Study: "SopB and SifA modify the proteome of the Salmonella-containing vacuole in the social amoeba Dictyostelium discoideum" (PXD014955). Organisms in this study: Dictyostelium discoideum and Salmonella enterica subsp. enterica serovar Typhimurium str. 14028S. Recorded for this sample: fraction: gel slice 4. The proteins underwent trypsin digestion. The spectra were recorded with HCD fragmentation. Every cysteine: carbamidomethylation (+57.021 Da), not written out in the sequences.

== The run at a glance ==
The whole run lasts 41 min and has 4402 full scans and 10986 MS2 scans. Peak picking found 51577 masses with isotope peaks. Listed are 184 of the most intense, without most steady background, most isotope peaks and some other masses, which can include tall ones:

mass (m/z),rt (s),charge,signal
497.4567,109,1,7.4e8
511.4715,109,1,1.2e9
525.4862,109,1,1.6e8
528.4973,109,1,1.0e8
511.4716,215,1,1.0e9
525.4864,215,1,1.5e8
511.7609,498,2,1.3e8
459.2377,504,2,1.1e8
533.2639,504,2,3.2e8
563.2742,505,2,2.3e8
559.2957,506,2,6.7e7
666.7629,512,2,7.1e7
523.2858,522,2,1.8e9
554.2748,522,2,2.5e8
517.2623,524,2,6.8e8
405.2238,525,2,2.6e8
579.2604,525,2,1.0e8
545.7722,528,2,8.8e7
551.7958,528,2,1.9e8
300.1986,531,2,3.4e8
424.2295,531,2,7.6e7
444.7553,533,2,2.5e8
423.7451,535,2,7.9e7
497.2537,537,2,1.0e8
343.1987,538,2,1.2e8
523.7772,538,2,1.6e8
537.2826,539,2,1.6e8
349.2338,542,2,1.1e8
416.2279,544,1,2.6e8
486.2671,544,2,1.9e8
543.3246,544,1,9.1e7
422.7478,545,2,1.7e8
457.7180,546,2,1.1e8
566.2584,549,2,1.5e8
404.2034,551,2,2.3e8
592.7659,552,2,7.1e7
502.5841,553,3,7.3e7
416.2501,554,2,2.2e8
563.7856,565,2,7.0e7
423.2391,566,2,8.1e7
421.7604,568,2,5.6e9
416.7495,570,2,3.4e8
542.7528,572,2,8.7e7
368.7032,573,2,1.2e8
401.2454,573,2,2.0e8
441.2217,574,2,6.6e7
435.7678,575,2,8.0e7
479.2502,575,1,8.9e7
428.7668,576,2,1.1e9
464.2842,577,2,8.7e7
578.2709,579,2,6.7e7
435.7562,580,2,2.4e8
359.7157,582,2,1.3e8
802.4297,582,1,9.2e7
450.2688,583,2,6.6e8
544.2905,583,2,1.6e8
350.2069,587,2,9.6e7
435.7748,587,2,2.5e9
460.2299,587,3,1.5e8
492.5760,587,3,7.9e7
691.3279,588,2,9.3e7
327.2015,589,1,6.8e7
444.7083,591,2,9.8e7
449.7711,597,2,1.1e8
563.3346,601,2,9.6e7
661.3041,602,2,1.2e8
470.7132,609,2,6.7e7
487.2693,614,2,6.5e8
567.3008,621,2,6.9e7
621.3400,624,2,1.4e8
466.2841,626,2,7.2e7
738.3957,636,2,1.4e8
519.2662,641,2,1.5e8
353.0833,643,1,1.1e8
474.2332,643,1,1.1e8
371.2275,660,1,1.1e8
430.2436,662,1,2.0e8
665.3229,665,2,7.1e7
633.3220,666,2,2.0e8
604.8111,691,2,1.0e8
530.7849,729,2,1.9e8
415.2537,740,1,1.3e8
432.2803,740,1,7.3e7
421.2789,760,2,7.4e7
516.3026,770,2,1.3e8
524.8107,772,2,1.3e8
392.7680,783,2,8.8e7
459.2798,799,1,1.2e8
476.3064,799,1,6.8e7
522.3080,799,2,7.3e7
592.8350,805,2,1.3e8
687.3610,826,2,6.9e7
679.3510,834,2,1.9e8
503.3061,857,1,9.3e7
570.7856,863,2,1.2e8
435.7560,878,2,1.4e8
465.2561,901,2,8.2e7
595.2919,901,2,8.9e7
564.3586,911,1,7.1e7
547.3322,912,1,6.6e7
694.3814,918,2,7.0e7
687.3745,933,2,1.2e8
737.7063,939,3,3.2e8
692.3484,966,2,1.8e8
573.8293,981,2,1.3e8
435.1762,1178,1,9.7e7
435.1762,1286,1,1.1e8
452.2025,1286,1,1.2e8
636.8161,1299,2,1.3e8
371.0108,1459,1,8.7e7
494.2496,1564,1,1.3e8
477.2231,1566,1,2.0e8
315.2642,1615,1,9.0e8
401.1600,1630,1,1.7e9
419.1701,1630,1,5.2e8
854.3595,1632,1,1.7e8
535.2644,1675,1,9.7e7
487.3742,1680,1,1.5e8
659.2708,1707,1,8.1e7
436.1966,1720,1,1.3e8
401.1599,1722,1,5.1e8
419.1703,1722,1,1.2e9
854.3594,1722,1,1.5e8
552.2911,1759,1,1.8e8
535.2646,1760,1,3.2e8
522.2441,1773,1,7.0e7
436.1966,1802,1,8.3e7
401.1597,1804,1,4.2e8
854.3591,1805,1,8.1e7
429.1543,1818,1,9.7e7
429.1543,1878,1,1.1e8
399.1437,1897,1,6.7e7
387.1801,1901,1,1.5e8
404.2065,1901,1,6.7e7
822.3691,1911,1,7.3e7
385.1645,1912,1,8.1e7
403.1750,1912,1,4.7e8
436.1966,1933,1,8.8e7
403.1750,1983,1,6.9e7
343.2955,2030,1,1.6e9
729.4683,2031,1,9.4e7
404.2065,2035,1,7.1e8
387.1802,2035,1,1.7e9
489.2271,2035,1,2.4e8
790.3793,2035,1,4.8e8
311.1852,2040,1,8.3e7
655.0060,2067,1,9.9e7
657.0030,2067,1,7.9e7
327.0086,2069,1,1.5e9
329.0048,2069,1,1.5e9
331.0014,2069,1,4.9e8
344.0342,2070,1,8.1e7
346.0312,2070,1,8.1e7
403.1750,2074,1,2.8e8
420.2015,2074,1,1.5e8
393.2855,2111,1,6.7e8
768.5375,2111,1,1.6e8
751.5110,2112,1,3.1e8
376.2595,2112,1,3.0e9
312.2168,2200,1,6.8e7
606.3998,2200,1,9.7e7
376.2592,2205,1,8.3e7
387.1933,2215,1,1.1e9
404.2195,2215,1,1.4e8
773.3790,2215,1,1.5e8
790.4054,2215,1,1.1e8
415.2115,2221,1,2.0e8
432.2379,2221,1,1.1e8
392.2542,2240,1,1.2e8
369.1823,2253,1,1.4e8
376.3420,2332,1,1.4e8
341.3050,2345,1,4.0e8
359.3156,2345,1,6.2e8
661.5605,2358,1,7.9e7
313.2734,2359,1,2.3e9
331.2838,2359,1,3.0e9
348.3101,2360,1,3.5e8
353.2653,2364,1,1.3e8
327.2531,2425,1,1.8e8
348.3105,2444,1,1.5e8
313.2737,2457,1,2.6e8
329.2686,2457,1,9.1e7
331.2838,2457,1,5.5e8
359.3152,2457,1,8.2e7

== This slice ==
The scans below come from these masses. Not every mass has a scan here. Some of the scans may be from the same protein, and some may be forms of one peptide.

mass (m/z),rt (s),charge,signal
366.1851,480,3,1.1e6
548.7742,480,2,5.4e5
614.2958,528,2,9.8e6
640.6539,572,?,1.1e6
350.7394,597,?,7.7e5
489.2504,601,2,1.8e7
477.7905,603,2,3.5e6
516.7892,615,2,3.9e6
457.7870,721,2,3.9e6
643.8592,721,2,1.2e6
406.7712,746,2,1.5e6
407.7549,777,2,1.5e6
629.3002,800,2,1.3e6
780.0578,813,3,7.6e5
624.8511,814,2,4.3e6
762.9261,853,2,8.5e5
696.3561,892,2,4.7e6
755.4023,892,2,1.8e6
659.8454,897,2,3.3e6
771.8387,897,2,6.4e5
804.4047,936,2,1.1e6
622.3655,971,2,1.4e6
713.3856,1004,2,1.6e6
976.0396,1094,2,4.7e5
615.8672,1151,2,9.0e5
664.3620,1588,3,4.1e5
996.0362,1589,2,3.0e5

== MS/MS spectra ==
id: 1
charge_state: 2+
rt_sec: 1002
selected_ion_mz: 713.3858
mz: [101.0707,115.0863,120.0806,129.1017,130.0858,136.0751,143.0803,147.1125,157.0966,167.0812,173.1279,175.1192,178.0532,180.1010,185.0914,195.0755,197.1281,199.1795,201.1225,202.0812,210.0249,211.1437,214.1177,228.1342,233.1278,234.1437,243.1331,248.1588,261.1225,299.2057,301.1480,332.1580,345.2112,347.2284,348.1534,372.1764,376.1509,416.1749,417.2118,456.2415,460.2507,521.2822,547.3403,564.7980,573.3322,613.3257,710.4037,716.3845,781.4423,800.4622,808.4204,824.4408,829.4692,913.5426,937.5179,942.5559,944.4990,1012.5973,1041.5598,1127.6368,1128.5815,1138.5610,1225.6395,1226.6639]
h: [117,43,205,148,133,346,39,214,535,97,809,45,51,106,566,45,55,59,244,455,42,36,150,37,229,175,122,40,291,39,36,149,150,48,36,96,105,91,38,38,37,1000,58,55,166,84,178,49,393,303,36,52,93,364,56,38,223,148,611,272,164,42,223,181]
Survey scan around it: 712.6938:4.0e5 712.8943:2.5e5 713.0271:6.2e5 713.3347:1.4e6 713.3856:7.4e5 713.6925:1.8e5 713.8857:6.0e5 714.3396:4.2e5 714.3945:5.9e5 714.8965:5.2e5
Plausible peptides:
1. SLPSPYAYSLLSK (confidence 99%)
Source protein: WD40 repeat-containing protein (utp5, Q8T2Q3)
Peak assignments: y9(2+) 521.2822, a2 173.1279, y9 1041.5598, internal PS 185.0914, internal PS-CO 157.0966, y7 781.4423, Y immonium 136.0751, internal PY 261.1225, b2 201.1225, internal PY-CO 233.1278, y11 1225.6395, y8 944.4990, y1 147.1125, y6 710.4037, y2 234.1437, y10 1128.5815, internal PYA 332.1580, y1-H2O 129.1017, y1-NH3 130.0858, internal PS-H2O 167.0812, y11(2+) 613.3257, y5 547.3403, y10(2+) 564.7980, y3 347.2284, internal LP 211.1437, internal SPY 348.1534

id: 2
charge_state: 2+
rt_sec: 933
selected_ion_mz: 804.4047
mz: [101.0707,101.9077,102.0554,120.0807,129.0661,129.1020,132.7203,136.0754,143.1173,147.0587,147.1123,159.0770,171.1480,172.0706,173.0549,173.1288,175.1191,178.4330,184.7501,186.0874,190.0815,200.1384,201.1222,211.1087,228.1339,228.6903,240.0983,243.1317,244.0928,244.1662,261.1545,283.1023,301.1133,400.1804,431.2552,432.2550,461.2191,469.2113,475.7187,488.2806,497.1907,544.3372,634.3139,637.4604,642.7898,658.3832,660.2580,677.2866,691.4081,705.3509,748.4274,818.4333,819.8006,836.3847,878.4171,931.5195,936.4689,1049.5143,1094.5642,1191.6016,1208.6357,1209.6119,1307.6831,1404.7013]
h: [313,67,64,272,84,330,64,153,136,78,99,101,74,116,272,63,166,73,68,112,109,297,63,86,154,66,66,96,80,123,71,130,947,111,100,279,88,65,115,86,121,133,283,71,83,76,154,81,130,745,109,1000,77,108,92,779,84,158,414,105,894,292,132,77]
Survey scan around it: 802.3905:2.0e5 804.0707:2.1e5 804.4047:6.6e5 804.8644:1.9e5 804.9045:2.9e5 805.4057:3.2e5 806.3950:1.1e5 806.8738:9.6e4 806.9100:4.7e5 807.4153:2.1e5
Plausible peptides:
1. DGQVNYLLASDVASR (confidence 99%)
Source protein: Probable ATP-dependent RNA helicase ddx27 (ddx27, Q54TJ4)
Peak assignments: y8 818.4333, b3 301.1133, y9 931.5195, y7 705.3509, Q immonium 101.0707, internal QV-CO 200.1384, y6 634.3139, y4 432.2550, b2 173.0549, y1 175.1191, b6-NH3 660.2580, internal QV 228.1339, Y immonium 136.0754, y12 1307.6831, b3-H2O 283.1023, internal GQ 186.0874, b4 400.1804, y11-NH3 1191.6016, internal AS 159.0770, b6 677.2866

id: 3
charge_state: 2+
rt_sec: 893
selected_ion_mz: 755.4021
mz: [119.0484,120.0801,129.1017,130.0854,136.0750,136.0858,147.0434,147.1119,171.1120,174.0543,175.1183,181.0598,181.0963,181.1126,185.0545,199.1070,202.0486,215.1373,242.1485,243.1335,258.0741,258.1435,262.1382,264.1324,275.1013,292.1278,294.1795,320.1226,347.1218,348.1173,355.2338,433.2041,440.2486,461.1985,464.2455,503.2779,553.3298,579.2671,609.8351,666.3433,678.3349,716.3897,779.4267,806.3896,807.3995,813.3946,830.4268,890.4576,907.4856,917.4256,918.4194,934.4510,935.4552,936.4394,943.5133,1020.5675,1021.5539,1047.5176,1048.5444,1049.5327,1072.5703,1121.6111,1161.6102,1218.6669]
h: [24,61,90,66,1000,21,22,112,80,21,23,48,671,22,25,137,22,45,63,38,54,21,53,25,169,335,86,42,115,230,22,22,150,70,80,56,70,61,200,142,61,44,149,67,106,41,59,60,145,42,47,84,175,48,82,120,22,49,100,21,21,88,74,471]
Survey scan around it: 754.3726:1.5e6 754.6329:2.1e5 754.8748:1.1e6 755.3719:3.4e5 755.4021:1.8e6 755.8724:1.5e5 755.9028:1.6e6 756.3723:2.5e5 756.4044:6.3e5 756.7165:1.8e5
Plausible peptides:
1. YQPTIQIYNIEK (confidence 99%)
Source protein: WD40 repeat-containing protein (utp5, Q8T2Q3)
Peak assignments: Y immonium 136.0750, internal PT-H2O 181.0963, y10 1218.6669, b2 292.1278, y10(2+) 609.8351, b2-NH3 275.1013, internal QPTI 440.2486, y6 779.4267, y7 907.4856, y5 666.3433, internal PT 199.1070, y8 1020.5675, y1 147.1119, y1-H2O 129.1017, y9 1121.6111, internal PT-CO 171.1120, internal PTIQI 553.3298, y1-NH3 130.0854, internal IQ 242.1485, y7-NH3 890.4576, y4 503.2779, internal TI 215.1373, internal PTIQIY 716.3897, internal IE 243.1335, a2 264.1324, internal IQI 355.2338, y2-H2O 258.1435

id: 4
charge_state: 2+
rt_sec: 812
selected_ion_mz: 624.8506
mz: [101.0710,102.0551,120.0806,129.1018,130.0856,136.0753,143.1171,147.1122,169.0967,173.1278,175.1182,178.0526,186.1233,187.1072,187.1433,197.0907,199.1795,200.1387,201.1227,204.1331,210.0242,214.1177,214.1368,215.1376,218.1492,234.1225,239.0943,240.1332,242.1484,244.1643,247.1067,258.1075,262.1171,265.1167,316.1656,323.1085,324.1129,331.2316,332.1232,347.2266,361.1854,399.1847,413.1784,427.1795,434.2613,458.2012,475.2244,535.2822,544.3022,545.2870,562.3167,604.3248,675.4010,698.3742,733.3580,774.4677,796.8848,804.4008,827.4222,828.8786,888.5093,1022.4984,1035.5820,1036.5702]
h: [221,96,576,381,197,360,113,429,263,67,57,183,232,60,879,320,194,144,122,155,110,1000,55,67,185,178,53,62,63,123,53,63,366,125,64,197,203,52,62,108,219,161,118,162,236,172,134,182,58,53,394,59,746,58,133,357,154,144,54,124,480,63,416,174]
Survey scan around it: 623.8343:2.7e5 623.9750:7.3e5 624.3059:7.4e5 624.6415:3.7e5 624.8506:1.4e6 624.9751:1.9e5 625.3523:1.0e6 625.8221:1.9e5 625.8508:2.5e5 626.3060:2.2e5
Plausible peptides:
1. VNFNVIQSTVK (confidence 99%)
Source protein: WD40 repeat-containing protein (utp5, Q8T2Q3)
Peak assignments: b2 214.1177, y6 675.4010, F immonium 120.0806, y8 888.5093, y1 147.1122, y9 1035.5820, y5 562.3167, y1-H2O 129.1018, internal NF 262.1171, y7 774.4677, b2-NH3 197.0907, y4 434.2613, a2 186.1233, Q immonium 101.0710, b3 361.1854, y1-NH3 130.0856, internal NF-CO 234.1225, b4-NH3 458.2012, b4 475.2244, internal TV 201.1227, y3 347.2266, internal TV-CO 173.1278, internal IQ 242.1484, y5-H2O 544.3022, y5-NH3 545.2870

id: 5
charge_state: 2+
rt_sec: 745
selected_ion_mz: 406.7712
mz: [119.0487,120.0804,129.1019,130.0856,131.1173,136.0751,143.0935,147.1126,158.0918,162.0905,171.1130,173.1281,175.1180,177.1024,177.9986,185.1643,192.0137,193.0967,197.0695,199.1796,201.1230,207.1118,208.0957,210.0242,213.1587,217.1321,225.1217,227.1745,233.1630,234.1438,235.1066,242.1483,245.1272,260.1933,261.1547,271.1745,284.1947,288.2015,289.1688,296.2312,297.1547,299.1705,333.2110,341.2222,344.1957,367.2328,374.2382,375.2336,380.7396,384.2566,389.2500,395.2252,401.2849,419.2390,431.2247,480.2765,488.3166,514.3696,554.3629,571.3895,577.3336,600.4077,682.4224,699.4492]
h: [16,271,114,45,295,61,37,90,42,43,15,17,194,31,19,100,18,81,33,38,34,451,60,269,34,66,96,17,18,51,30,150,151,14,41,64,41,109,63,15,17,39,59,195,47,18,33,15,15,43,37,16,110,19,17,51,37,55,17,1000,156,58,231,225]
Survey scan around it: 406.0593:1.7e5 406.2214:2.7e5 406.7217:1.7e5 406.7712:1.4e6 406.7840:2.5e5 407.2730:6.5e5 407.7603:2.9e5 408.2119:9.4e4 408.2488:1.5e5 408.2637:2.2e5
Plausible peptides:
1. LQGLLLR (confidence 99%)
Source protein: Amidase family protein (DDB_G0275967, Q8MMR8)
Peak assignments: y5 571.3895, y6-NH3 682.4224, y6 699.4492, y1 175.1180, b2 242.1483, y3 401.2849, y2 288.2015, b2-NH3 225.1217, a3 271.1745, y4 514.3696, y3-NH3 384.2566, y1-NH3 158.0918, internal GLL 284.1947, b3 299.1705, internal LL-CO 199.1796, internal LL 227.1745, y5-NH3 554.3629, b4-NH3 395.2252, internal GL 171.1130

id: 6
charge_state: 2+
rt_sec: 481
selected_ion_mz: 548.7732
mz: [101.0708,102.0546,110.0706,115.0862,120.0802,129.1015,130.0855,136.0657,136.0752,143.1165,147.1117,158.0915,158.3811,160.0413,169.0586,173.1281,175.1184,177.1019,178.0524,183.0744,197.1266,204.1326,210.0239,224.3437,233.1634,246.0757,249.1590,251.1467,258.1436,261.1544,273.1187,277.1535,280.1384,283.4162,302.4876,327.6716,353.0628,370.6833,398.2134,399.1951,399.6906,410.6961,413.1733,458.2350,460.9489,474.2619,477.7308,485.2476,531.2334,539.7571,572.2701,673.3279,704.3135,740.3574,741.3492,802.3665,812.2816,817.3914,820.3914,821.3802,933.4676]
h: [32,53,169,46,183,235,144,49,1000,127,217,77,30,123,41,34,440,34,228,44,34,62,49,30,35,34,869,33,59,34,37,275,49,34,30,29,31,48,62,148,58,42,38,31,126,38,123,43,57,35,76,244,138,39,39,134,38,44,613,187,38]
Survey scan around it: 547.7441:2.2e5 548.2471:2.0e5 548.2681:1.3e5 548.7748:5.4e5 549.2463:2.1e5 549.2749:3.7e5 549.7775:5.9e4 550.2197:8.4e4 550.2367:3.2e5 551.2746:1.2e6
Plausible peptides:
1. YLFTSSHGGK (confidence 99%)
Source protein: WD40 repeat-containing protein (utp5, Q8T2Q3)
Peak assignments: Y immonium 136.0752, a2 249.1590, y8 820.3914, b2 277.1535, y7 673.3279, y1-H2O 129.1015, y1 147.1117, F immonium 120.0802, H immonium 110.0706, y1-NH3 130.0855, y6 572.2701, y4 398.2134, y2 204.1326, y5 485.2476, y8(2+) 410.6961, internal TSSH 413.1733, y9 933.4676, y3 261.1544, y9-H2O(2+) 458.2350

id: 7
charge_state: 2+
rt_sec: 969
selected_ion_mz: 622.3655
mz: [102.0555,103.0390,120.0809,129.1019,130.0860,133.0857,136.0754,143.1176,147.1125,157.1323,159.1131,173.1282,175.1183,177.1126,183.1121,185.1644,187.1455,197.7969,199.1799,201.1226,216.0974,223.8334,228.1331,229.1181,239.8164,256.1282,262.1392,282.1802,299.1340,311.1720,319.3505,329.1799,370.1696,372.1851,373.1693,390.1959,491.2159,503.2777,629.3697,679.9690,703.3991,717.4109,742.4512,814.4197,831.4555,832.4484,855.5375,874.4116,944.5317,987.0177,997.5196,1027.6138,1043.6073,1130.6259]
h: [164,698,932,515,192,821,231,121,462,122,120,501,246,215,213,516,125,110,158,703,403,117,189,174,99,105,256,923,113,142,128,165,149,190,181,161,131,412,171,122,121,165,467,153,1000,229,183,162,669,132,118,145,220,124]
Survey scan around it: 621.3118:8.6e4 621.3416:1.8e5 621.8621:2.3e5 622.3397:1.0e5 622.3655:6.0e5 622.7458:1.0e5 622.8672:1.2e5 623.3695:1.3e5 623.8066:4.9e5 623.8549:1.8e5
Plausible peptides:
1. LSVLNTIIQDK (confidence 99%)
Source protein: WD40 repeat-containing protein (utp5, Q8T2Q3)
Peak assignments: y7 831.4555, b3-H2O 282.1802, b2 201.1226, y8 944.5317, y1-H2O 129.1019, a2 173.1282, y1 147.1125, y4 503.2777, internal NT 216.0974, y2 262.1392, y9 1043.6073, b2-H2O 183.1121, y1-NH3 130.0860, y3-H2O 372.1851, internal LN 228.1331, y3-NH3 373.1693, internal LNT 329.1799, y6 717.4109, y3 390.1959, y7-NH3 814.4197, internal LNT-H2O 311.1720, y10 1130.6259

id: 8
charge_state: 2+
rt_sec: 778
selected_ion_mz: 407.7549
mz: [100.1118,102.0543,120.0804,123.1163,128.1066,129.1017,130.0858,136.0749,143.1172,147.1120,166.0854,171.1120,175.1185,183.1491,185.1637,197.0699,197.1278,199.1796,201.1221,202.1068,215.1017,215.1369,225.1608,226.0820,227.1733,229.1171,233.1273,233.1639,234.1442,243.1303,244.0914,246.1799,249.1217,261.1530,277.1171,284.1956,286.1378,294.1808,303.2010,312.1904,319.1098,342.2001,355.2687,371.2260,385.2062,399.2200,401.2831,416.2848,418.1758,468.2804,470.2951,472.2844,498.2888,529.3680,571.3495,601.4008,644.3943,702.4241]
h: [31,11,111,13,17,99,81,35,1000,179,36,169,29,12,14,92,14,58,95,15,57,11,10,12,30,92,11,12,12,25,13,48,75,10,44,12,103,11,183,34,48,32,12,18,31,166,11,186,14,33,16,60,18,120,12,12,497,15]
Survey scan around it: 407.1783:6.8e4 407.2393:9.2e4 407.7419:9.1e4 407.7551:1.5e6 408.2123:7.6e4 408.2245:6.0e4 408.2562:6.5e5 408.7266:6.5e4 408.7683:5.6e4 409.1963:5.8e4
Plausible peptides:
1. GLDIIGVK (confidence 99%)
Source protein: Probable ATP-dependent RNA helicase ddx27 (ddx27, Q54TJ4)
Peak assignments: a2 143.1172, y6 644.3943, y4 416.2848, y3 303.2010, y1 147.1120, b2 171.1120, b4 399.2200, y5 529.3680, b3 286.1378, y1-H2O 129.1017, internal LD-CO 201.1221, internal LD 229.1171, y1-NH3 130.0858, internal II-CO 199.1796, y2 246.1799, internal LDI 342.2001, internal II 227.1733, a4 371.2260, internal IIG 284.1956

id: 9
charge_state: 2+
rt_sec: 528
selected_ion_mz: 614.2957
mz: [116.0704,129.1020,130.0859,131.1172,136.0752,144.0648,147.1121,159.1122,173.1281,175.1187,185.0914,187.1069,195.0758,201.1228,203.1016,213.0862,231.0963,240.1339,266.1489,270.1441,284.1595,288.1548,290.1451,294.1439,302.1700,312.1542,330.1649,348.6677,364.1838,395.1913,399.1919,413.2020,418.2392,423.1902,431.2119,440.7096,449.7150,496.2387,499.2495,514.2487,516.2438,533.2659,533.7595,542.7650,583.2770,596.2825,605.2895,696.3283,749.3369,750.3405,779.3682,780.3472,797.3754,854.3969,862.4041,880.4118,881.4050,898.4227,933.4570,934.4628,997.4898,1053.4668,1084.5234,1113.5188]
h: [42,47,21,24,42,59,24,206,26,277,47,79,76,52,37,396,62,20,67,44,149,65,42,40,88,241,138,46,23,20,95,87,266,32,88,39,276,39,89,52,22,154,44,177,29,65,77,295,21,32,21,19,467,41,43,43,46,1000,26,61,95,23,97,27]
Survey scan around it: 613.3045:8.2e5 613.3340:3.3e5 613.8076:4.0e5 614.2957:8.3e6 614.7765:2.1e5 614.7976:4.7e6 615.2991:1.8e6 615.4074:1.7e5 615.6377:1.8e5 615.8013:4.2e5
Plausible peptides:
1. [+42.0106]-TSVTTYDKDR (confidence 99%)
Source protein: WD40 repeat-containing protein (utp5, Q8T2Q3)
Peak assignments: y7 898.4227, y6 797.3754, b2-H2O 213.0862, y5 696.3283, y1 175.1187, y7(2+) 449.7150, y3 418.2392, b3-H2O 312.1542, internal SV-CO 159.1122, y9(2+) 542.7650, y4 533.2659, b3 330.1649, y9 1084.5234, y8 997.4898, y6(2+) 399.1919, y8(2+) 499.2495, a3 302.1700, b4 431.2119, b4-H2O 413.2020, internal SV 187.1069, parent-H2O(2+) 605.2895, internal SVT 288.1548, b2 231.0963, b1 144.0648, internal VT 201.1228, b5-H2O 514.2487, y5(2+) 348.6677, y9-H2O(2+) 533.7595, internal SVT-H2O 270.1441, y7-H2O 880.4118, y2 290.1451, Y immonium 136.0752, a1 116.0704, y7-H2O(2+) 440.7096, a2 203.1016, internal VT-CO 173.1281, b9 1053.4668, y4-NH3 516.2438, y6-H2O 779.3682, y6-NH3 780.3472

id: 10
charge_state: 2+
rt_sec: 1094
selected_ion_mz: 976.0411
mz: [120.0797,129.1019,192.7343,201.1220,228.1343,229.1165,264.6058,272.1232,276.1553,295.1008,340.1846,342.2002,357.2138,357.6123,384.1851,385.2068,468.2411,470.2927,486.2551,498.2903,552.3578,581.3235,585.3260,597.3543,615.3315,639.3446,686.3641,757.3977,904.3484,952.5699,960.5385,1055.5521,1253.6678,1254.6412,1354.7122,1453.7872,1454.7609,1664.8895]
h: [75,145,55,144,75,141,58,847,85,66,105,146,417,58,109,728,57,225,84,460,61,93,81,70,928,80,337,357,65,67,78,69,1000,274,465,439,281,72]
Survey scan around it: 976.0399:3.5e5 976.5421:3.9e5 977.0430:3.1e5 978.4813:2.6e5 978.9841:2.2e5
Plausible peptides:
1. GVDLIVTPTNAIAAPEIEK (confidence 99%)
Source protein: Amidase family protein (DDB_G0275967, Q8MMR8)
Peak assignments: y12 1253.6678, y5 615.3315, b3 272.1232, b4 385.2068, y13 1354.7122, b5 498.2903, y14 1453.7872, a4 357.2138, y7 757.3977, y6 686.3641, a5 470.2927, internal DLI 342.2002, a2 129.1019, internal VT 201.1220, internal DL 229.1165, internal PTNA 384.1851, internal PEI 340.1846, y2 276.1553, b6 597.3543, y10 1055.5521

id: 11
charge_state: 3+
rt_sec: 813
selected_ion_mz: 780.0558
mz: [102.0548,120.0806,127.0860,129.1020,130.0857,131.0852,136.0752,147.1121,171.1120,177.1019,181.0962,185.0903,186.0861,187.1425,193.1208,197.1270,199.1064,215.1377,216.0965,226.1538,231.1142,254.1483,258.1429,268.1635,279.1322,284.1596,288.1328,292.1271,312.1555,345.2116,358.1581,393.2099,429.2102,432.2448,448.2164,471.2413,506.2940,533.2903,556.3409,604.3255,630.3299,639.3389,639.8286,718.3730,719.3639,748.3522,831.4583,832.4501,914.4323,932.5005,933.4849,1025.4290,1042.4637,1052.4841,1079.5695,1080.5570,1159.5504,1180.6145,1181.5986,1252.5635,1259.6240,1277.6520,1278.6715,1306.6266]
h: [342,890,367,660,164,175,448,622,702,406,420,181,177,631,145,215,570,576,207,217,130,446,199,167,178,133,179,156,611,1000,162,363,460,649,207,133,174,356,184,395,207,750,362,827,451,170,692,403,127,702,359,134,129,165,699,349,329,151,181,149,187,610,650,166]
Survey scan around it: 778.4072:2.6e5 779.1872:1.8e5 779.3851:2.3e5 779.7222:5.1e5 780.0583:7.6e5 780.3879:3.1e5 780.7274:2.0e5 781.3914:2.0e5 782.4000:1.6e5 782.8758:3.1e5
Plausible peptides:
1. LTANNTNTTEPTFTLNATSPTK picked at isotope +1 (confidence 85%)
Source protein: WD40 repeat-containing protein (utp5, Q8T2Q3)
Peak assignments: y3 345.2116, F immonium 120.0806, y7 718.3730, y12(2+) 639.3389, internal PT-CO 171.1120, y9 932.5005, y10 1079.5695, y8 831.4583, y1-H2O 129.1020, y4 432.2448, a2 187.1425, y1 147.1121, b2 215.1377, internal PT 199.1064, internal PT-H2O 181.0962, y6 604.3255, y5 533.2903, E immonium 102.0548, b2-H2O 197.1270, internal NT 216.0965, y12-H2O(2+) 630.3299, y5-H2O(2+) 258.1429, internal SP 185.0903, internal AN 186.0861, b3-H2O 268.1635, y1-NH3 130.0857, y11 1180.6145

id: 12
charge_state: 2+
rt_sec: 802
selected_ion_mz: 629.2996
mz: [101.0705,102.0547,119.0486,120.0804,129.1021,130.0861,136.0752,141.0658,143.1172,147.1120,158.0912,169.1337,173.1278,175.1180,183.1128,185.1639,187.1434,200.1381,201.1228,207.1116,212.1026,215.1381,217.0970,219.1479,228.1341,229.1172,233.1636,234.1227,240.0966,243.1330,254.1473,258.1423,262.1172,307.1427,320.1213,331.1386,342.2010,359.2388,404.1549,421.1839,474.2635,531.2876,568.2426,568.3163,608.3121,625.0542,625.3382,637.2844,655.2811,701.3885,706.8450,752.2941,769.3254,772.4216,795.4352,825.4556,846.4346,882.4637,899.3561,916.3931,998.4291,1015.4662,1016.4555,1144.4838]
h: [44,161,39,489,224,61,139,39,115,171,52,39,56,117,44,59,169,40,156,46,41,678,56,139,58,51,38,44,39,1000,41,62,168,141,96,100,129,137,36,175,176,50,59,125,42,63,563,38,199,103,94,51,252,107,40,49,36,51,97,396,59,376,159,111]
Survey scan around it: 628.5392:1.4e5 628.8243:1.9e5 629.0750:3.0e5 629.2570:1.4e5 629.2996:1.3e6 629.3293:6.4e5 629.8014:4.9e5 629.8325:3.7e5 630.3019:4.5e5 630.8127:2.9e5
Plausible peptides:
1. IEVFNSFNCK (confidence 99%)
Source protein: WD40 repeat-containing protein (utp5, Q8T2Q3)
Peak assignments: b2 243.1330, a2 215.1381, F immonium 120.0804, y7 916.3931, y8 1015.4662, y6 769.3254, y1-H2O 129.1021, y5 655.2811, y3 421.1839, y1 147.1120, internal FN 262.1172, E immonium 102.0547, internal EV-CO 201.1228, y2 307.1427, b3 342.2010, y1-NH3 130.0861, y8-NH3 998.4291, internal EV 229.1172, y6-NH3 752.2941, internal FN-CO 234.1227, y3-NH3 404.1549

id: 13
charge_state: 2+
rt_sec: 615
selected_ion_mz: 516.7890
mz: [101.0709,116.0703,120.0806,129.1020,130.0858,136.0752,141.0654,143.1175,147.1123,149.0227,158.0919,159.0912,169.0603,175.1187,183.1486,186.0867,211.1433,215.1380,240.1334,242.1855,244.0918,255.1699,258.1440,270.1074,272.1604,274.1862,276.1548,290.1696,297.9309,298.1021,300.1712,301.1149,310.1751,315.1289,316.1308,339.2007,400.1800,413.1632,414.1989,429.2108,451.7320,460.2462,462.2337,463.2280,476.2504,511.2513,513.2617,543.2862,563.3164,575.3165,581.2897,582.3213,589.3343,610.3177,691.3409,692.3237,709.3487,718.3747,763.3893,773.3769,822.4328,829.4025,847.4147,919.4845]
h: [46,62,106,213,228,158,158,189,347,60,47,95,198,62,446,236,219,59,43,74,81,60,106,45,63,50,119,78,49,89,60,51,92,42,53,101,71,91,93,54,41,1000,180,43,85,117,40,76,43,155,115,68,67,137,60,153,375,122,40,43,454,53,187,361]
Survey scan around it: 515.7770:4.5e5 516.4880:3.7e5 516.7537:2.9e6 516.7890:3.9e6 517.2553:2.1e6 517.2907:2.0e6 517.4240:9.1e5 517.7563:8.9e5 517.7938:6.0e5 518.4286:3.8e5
Plausible peptides:
1. LPPTLSNYK (confidence 95%)
Source protein: Uncharacterized protein (DDB_G0281431, Q54TZ1)
Peak assignments: y8(2+) 460.2462, y7 822.4328, a2 183.1486, y8 919.4845, y1 147.1123, y1-NH3 130.0858, b2 211.1433, y1-H2O 129.1020, Y immonium 136.0752, internal PPTLSN 610.3177, y4 511.2513, y2 310.1751, internal TL 215.1380, y8-NH3(2+) 451.7320, internal PTLSN 513.2617

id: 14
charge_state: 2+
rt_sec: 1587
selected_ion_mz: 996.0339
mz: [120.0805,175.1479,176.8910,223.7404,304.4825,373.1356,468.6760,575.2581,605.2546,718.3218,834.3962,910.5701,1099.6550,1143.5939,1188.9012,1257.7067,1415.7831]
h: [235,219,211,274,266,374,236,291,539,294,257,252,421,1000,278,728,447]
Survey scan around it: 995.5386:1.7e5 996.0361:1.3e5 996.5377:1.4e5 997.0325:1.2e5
Plausible peptides: unassigned

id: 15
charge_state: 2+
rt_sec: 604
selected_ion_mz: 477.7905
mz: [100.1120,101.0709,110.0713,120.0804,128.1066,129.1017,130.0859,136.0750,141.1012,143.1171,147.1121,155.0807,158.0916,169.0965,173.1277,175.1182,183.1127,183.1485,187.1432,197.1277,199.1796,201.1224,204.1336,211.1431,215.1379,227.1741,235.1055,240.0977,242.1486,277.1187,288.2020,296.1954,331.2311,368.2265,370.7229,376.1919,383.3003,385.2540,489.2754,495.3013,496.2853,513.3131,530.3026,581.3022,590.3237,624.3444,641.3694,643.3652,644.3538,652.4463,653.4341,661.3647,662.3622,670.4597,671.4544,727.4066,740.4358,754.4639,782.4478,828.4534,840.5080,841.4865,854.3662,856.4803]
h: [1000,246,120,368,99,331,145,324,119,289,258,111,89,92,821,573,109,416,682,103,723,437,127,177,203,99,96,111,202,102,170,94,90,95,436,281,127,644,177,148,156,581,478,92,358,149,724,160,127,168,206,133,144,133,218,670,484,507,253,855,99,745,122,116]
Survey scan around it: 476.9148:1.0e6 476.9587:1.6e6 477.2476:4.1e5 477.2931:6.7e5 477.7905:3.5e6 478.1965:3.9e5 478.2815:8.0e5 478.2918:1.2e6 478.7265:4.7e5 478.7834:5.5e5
Plausible peptides:
1. LSLQQPIR (confidence 99%)
Source protein: Probable ATP-dependent RNA helicase ddx27 (ddx27, Q54TJ4)
Peak assignments: a2 173.1277, y7 841.4865, y5 641.3694, y3 385.2540, y4 513.3131, y1 175.1182, b2 201.1224, Q immonium 101.0709, y2 288.2020, y4-NH3 496.2853, y5-NH3 624.3444, y4-H2O 495.3013, b2-H2O 183.1127, y3-NH3 368.2265, b3-H2O 296.1954, y1-NH3 158.0916

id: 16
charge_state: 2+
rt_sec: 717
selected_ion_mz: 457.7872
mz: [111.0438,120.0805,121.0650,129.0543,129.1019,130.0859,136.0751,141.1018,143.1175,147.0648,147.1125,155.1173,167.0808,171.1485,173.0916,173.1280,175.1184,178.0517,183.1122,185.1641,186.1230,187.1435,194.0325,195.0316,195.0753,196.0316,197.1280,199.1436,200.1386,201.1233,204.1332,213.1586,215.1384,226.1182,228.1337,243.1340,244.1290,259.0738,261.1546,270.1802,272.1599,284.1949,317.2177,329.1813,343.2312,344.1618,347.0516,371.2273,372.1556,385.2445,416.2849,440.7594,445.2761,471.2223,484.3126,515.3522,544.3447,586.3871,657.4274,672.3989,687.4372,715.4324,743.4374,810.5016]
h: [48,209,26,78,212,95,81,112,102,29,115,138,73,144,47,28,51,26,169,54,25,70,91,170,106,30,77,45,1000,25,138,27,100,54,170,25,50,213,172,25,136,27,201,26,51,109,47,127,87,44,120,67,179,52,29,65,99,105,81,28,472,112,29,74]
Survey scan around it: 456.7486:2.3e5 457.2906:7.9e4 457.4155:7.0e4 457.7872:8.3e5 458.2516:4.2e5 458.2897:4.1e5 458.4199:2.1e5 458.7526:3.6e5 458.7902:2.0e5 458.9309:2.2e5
Plausible peptides:
1. NITAVVLGK (confidence 98%)
Source protein: WD40 repeat-containing protein (utp5, Q8T2Q3)
Peak assignments: a2 200.1386, y7 687.4372, y1-H2O 129.1019, y3 317.2177, b2 228.1337, y2 204.1332, internal TAV 272.1599, internal TAVV 371.2273, y4 416.2849, y1 147.1125, y6 586.3871, y1-NH3 130.0859, y5 515.3522, internal ITAV 385.2445, b3 329.1813, y2-H2O 186.1230, internal AVV 270.1802

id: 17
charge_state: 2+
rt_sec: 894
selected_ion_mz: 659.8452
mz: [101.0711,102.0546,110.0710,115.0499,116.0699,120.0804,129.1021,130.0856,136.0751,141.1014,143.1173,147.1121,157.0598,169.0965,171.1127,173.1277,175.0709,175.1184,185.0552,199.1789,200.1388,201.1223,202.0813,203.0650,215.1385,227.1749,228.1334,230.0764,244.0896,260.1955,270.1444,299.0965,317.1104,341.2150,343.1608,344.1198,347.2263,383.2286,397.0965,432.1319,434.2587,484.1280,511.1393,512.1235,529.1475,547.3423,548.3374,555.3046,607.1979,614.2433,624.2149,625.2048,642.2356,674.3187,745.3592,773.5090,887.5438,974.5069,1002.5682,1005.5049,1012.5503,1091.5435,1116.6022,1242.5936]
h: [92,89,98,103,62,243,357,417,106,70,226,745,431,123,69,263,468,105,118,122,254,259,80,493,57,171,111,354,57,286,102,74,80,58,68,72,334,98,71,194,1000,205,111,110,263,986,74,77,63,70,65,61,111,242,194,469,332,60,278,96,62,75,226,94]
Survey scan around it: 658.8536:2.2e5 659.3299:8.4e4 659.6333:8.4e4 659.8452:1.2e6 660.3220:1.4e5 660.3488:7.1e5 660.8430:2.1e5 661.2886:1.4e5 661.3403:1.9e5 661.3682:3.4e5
Plausible peptides:
1. SDNDNLLLSSIK (confidence 99%)
Source protein: WD40 repeat-containing protein (utp5, Q8T2Q3)
Peak assignments: y4 434.2587, y5 547.3423, y1 147.1121, b2 203.0650, y7 773.5090, a2 175.0709, y1-NH3 130.0856, y1-H2O 129.1021, internal DN 230.0764, y3 347.2263, y8 887.5438, y2 260.1955, y9 1002.5682, b5-NH3 529.1475, internal LS-CO 173.1277, internal LS 201.1223, internal NL-CO 200.1388, b4 432.1319, internal LL 227.1749, internal LL-CO 199.1789, b2-H2O 185.0552, b6-NH3 642.2356, internal NL 228.1334, internal DN-CO 202.0813, b3 317.1104, b3-H2O 299.0965, internal NDN 344.1198, internal DNL 343.1608, internal NLL 341.2150

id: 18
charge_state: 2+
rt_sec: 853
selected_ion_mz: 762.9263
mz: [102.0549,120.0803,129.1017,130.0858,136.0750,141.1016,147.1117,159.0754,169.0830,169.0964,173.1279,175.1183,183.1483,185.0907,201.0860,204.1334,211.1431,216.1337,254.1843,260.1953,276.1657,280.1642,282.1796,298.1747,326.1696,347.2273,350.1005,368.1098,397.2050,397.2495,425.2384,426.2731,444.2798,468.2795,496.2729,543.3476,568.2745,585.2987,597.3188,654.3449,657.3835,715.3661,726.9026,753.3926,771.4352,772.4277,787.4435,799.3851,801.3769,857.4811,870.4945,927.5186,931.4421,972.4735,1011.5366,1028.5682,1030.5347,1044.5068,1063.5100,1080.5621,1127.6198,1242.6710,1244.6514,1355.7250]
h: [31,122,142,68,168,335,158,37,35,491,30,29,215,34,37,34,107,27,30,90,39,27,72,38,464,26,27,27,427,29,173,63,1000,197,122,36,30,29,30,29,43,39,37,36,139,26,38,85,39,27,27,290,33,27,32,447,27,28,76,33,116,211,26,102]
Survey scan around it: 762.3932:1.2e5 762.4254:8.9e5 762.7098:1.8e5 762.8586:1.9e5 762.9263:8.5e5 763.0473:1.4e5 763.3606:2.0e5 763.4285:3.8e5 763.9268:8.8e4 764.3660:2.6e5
Plausible peptides:
1. APIDVTGVNNVPSIK picked at isotope +1 (confidence 99%)
Source protein: Probable ATP-dependent RNA helicase ddx27 (ddx27, Q54TJ4)
Peak assignments: y4 444.2798, b2 169.0964, internal PID 326.1696, y10 1028.5682, b4 397.2050, a2 141.1016, y9 927.5186, internal PI-CO 183.1483, y12 1242.6710, a5 468.2795, internal PIDV 425.2384, y1 147.1117, y1-H2O 129.1017, y7 771.4352, b5 496.2729, internal PI 211.1431, y2 260.1953, b3 282.1796, y1-NH3 130.0858, y4-H2O 426.2731, y6 657.3835, internal PSI 298.1747, y14(2+) 726.9026, internal TG 159.0754, y5 543.3476, internal PS 185.0907, b11 1080.5621, y10-NH3 1011.5366, a3 254.1843, b6 597.3188, b7 654.3449, internal PSI-H2O 280.1642, y8 870.4945, y3 347.2273

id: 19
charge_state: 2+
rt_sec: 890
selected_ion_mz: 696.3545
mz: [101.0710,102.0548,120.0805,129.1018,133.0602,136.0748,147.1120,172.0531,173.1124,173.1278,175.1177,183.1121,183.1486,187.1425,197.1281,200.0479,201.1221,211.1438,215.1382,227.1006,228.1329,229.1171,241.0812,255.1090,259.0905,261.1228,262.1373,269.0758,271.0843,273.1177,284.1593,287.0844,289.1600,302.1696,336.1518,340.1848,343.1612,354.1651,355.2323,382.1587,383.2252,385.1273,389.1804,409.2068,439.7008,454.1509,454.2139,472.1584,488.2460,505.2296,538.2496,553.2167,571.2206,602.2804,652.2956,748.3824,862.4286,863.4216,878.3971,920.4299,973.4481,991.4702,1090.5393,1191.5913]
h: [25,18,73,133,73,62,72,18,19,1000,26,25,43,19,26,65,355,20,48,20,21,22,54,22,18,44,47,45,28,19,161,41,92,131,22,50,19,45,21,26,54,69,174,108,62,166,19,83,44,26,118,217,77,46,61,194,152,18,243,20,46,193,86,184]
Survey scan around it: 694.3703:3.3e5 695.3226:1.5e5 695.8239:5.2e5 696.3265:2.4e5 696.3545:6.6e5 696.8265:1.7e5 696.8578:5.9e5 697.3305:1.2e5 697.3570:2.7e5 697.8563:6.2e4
Plausible peptides:
1. SITVENPIEFDK (confidence 99%)
Source protein: WD40 repeat-containing protein (utp5, Q8T2Q3)
Peak assignments: a2 173.1278, b2 201.1221, y6 748.3824, y8 991.4702, y10 1191.5913, b3-H2O 284.1593, y7 862.4286, y1-H2O 129.1018, b3 302.1696, y4 538.2496, y3 409.2068, y9 1090.5393, F immonium 120.0805, y1 147.1120, b4-H2O 383.2252, internal PIE 340.1848, internal IT 215.1382, y2 262.1373, internal PIEFD 602.2804, internal PI-CO 183.1486, internal IT-H2O 197.1281, internal IEFD 505.2296, b2-H2O 183.1121, internal VE 229.1171, internal PI 211.1438, internal IT-CO 187.1425, internal VEN 343.1612, E immonium 102.0548

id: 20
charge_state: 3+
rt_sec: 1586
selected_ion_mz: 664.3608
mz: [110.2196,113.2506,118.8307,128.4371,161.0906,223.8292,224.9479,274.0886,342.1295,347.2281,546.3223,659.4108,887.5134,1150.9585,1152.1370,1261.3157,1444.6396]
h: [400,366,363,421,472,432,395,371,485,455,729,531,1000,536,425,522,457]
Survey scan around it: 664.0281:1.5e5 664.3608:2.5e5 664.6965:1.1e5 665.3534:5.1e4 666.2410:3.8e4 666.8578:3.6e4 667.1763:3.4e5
Plausible peptides:
1. STDSIASAGTIVDLIAQSLK picked at isotope +1 (confidence 60%)
Source protein: WD40 repeat-containing protein (utp5, Q8T2Q3), if the peptide is right
Peak assignments: y8 887.5134, y5 546.3223, y6 659.4108, a2 161.0906, y3 347.2281

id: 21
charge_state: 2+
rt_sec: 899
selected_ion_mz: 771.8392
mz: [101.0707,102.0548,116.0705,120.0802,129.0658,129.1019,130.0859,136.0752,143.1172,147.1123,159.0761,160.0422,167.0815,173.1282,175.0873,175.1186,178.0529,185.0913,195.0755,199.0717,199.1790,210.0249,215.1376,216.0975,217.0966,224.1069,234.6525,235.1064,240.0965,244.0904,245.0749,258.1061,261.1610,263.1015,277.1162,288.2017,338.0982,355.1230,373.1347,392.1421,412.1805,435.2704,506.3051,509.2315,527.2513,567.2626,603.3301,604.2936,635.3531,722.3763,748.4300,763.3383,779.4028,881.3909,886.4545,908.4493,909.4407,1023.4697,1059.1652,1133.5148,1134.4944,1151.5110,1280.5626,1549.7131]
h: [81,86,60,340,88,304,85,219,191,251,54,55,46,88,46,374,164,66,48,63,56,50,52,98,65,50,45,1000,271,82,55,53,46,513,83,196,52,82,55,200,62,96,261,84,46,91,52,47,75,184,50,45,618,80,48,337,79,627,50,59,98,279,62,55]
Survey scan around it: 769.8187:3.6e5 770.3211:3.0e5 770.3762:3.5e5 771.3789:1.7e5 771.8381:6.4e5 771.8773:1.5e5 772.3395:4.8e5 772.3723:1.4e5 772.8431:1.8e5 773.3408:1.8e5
Plausible peptides:
1. DFEQDEGSEAFLR (confidence 99%)
Source protein: NUC153 domain-containing protein (nol10, Q54D60)
Peak assignments: a2 235.1064, y9 1023.4697, y7 779.4028, b2 263.1015, y1 175.1186, F immonium 120.0802, y8 908.4493, y10 1151.5110, internal EQ-H2O 240.0965, y4 506.3051, b3 392.1421, y2 288.2017, y6 722.3763, internal QD-CO 216.0975, y10-NH3 1134.4944, y3 435.2704, y10-H2O(2+) 567.2626, E immonium 102.0548, internal FE 277.1162, internal QD 244.0904, internal EQD-H2O 355.1230, Q immonium 101.0707, y5 635.3531, y11 1280.5626, y10-H2O 1133.5148, internal DE 245.0749, internal EQD 373.1347, internal EQ 258.1061, internal FL 261.1610

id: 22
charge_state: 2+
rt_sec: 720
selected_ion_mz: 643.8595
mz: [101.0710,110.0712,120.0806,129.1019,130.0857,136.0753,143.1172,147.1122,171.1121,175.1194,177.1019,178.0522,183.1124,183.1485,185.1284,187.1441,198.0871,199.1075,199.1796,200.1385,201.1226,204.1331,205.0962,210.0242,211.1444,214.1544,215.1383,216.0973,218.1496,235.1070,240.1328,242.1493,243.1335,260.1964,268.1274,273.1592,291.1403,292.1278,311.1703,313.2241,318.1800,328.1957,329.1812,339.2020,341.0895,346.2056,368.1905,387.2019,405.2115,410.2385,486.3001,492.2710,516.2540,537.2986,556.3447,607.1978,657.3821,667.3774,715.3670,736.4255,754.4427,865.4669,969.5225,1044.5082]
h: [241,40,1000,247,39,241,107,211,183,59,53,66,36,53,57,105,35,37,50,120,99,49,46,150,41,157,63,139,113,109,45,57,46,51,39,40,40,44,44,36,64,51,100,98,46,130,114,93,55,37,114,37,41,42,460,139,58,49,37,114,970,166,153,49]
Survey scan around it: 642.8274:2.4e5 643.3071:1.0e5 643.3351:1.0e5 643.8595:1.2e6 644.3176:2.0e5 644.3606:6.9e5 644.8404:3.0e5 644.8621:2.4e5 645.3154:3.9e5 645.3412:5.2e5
Plausible peptides:
1. LGFSQPTPIQAK (confidence 99%)
Source protein: Probable ATP-dependent RNA helicase ddx27 (ddx27, Q54TJ4)
Peak assignments: F immonium 120.0806, y7 754.4427, y5 556.3447, y1-H2O 129.1019, Q immonium 101.0710, y1 147.1122, b2 171.1121, y8-NH3 865.4669, internal IQ-CO 214.1544, internal SQ 216.0973, y3 346.2056, y2-H2O 200.1385, y7-H2O 736.4255, y2 218.1496, internal FS 235.1070, a2 143.1172, y3-NH3 329.1812, y2-NH3 201.1226, internal PIQ 339.2020, b4-H2O 387.2019, b3 318.1800, internal IQ 242.1493, b4 405.2115, internal PI-CO 183.1485, internal GF-CO 177.1019, y3-H2O 328.1957, internal GF 205.0962, internal GFS 292.1278, internal PTPIQ 537.2986, internal PI 211.1444, y1-NH3 130.0857, internal PIQA 410.2385, internal PT 199.1075, internal SQ-H2O 198.0871

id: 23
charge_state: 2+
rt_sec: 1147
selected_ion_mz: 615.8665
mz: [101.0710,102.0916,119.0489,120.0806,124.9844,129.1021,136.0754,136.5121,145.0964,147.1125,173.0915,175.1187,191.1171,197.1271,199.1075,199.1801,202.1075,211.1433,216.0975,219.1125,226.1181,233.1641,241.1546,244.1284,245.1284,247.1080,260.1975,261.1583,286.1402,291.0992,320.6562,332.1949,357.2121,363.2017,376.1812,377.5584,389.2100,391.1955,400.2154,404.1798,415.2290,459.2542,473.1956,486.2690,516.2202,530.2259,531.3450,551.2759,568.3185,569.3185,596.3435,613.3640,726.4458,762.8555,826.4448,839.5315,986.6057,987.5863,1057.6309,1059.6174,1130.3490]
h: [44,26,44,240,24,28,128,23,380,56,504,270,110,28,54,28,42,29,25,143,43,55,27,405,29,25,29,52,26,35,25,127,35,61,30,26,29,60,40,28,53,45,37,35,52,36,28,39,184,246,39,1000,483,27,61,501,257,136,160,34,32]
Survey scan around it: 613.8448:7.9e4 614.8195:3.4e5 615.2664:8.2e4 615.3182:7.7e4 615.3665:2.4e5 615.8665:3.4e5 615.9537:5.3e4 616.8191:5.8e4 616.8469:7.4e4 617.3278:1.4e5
Plausible peptides:
1. TAAFLLPVLER picked at isotope +1 (confidence 99%)
Source protein: Probable ATP-dependent RNA helicase ddx27 (ddx27, Q54TJ4)
Peak assignments: y5 613.3640, b2 173.0915, y7 839.5315, y6 726.4458, b3 244.1284, a2 145.0964, y1 175.1187, y8 986.6057, F immonium 120.0806, y9 1057.6309, internal AF 219.1125, internal AFL 332.1949, internal AF-CO 191.1171, a4 363.2017, b4 391.1955, internal FL-CO 233.1641, internal FL 261.1583, b3-H2O 226.1181, y3-NH3 400.2154, y5-NH3 596.3435, b5-H2O 486.2690, internal LP 211.1433, internal PV 197.1271

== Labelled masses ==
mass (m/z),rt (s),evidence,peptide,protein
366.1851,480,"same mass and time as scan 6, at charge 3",YLFTSSHGGK,utp5
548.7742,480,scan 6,YLFTSSHGGK,utp5
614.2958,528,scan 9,[+42.0106]-TSVTTYDKDR,utp5
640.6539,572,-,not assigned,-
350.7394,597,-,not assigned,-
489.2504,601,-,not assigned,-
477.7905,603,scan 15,LSLQQPIR,ddx27
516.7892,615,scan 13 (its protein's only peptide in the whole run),LPPTLSNYK,Uncharacterized protein (Q54TZ1) (rests on one peptide)
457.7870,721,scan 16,NITAVVLGK,utp5
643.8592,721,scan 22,LGFSQPTPIQAK,ddx27
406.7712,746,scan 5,LQGLLLR,Amidase family protein (Q8MMR8)
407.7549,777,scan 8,GLDIIGVK,ddx27
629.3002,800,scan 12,IEVFNSFNCK,utp5
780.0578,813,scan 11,LTANNTNTTEPTFTLNATSPTK picked at isotope +1,utp5
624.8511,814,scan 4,VNFNVIQSTVK,utp5
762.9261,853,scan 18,APIDVTGVNNVPSIK picked at isotope +1,ddx27
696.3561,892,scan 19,SITVENPIEFDK,utp5
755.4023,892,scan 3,YQPTIQIYNIEK,utp5
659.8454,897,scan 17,SDNDNLLLSSIK,utp5
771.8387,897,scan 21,DFEQDEGSEAFLR,nol10
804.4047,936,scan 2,DGQVNYLLASDVASR,ddx27
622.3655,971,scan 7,LSVLNTIIQDK,utp5
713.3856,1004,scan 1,SLPSPYAYSLLSK,utp5
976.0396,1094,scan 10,GVDLIVTPTNAIAAPEIEK,Amidase family protein (Q8MMR8)
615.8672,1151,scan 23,TAAFLLPVLER picked at isotope +1,ddx27
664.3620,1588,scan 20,STDSIASAGTIVDLIAQSLK picked at isotope +1 (uncertain),"utp5, if the peptide is right"
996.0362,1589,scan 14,not assigned,-

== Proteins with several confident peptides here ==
- Scans 1, 3, 4, 6, 7, 9, 11, 12, 16, 17 and 19: 11 peptides of WD40 repeat-containing protein (utp5, Q8T2Q3). These scans cover residues 2-11, 23-32, 96-104, 106-115, 194-227, 323-334, 391-426 and 466-476 of its 569 residues. Scan 20 may belong here too.
- Scans 2, 8, 15, 18, 22 and 23: 6 peptides of Probable ATP-dependent RNA helicase ddx27 (ddx27, Q54TJ4). These scans cover residues 208-219, 241-251, 387-394, 484-506 and 652-666 of its 783 residues.
- Scans 5 and 10: 2 peptides of Amidase family protein (DDB_G0275967, Q8MMR8). These scans cover residues 38-44 and 528-546 of its 637 residues.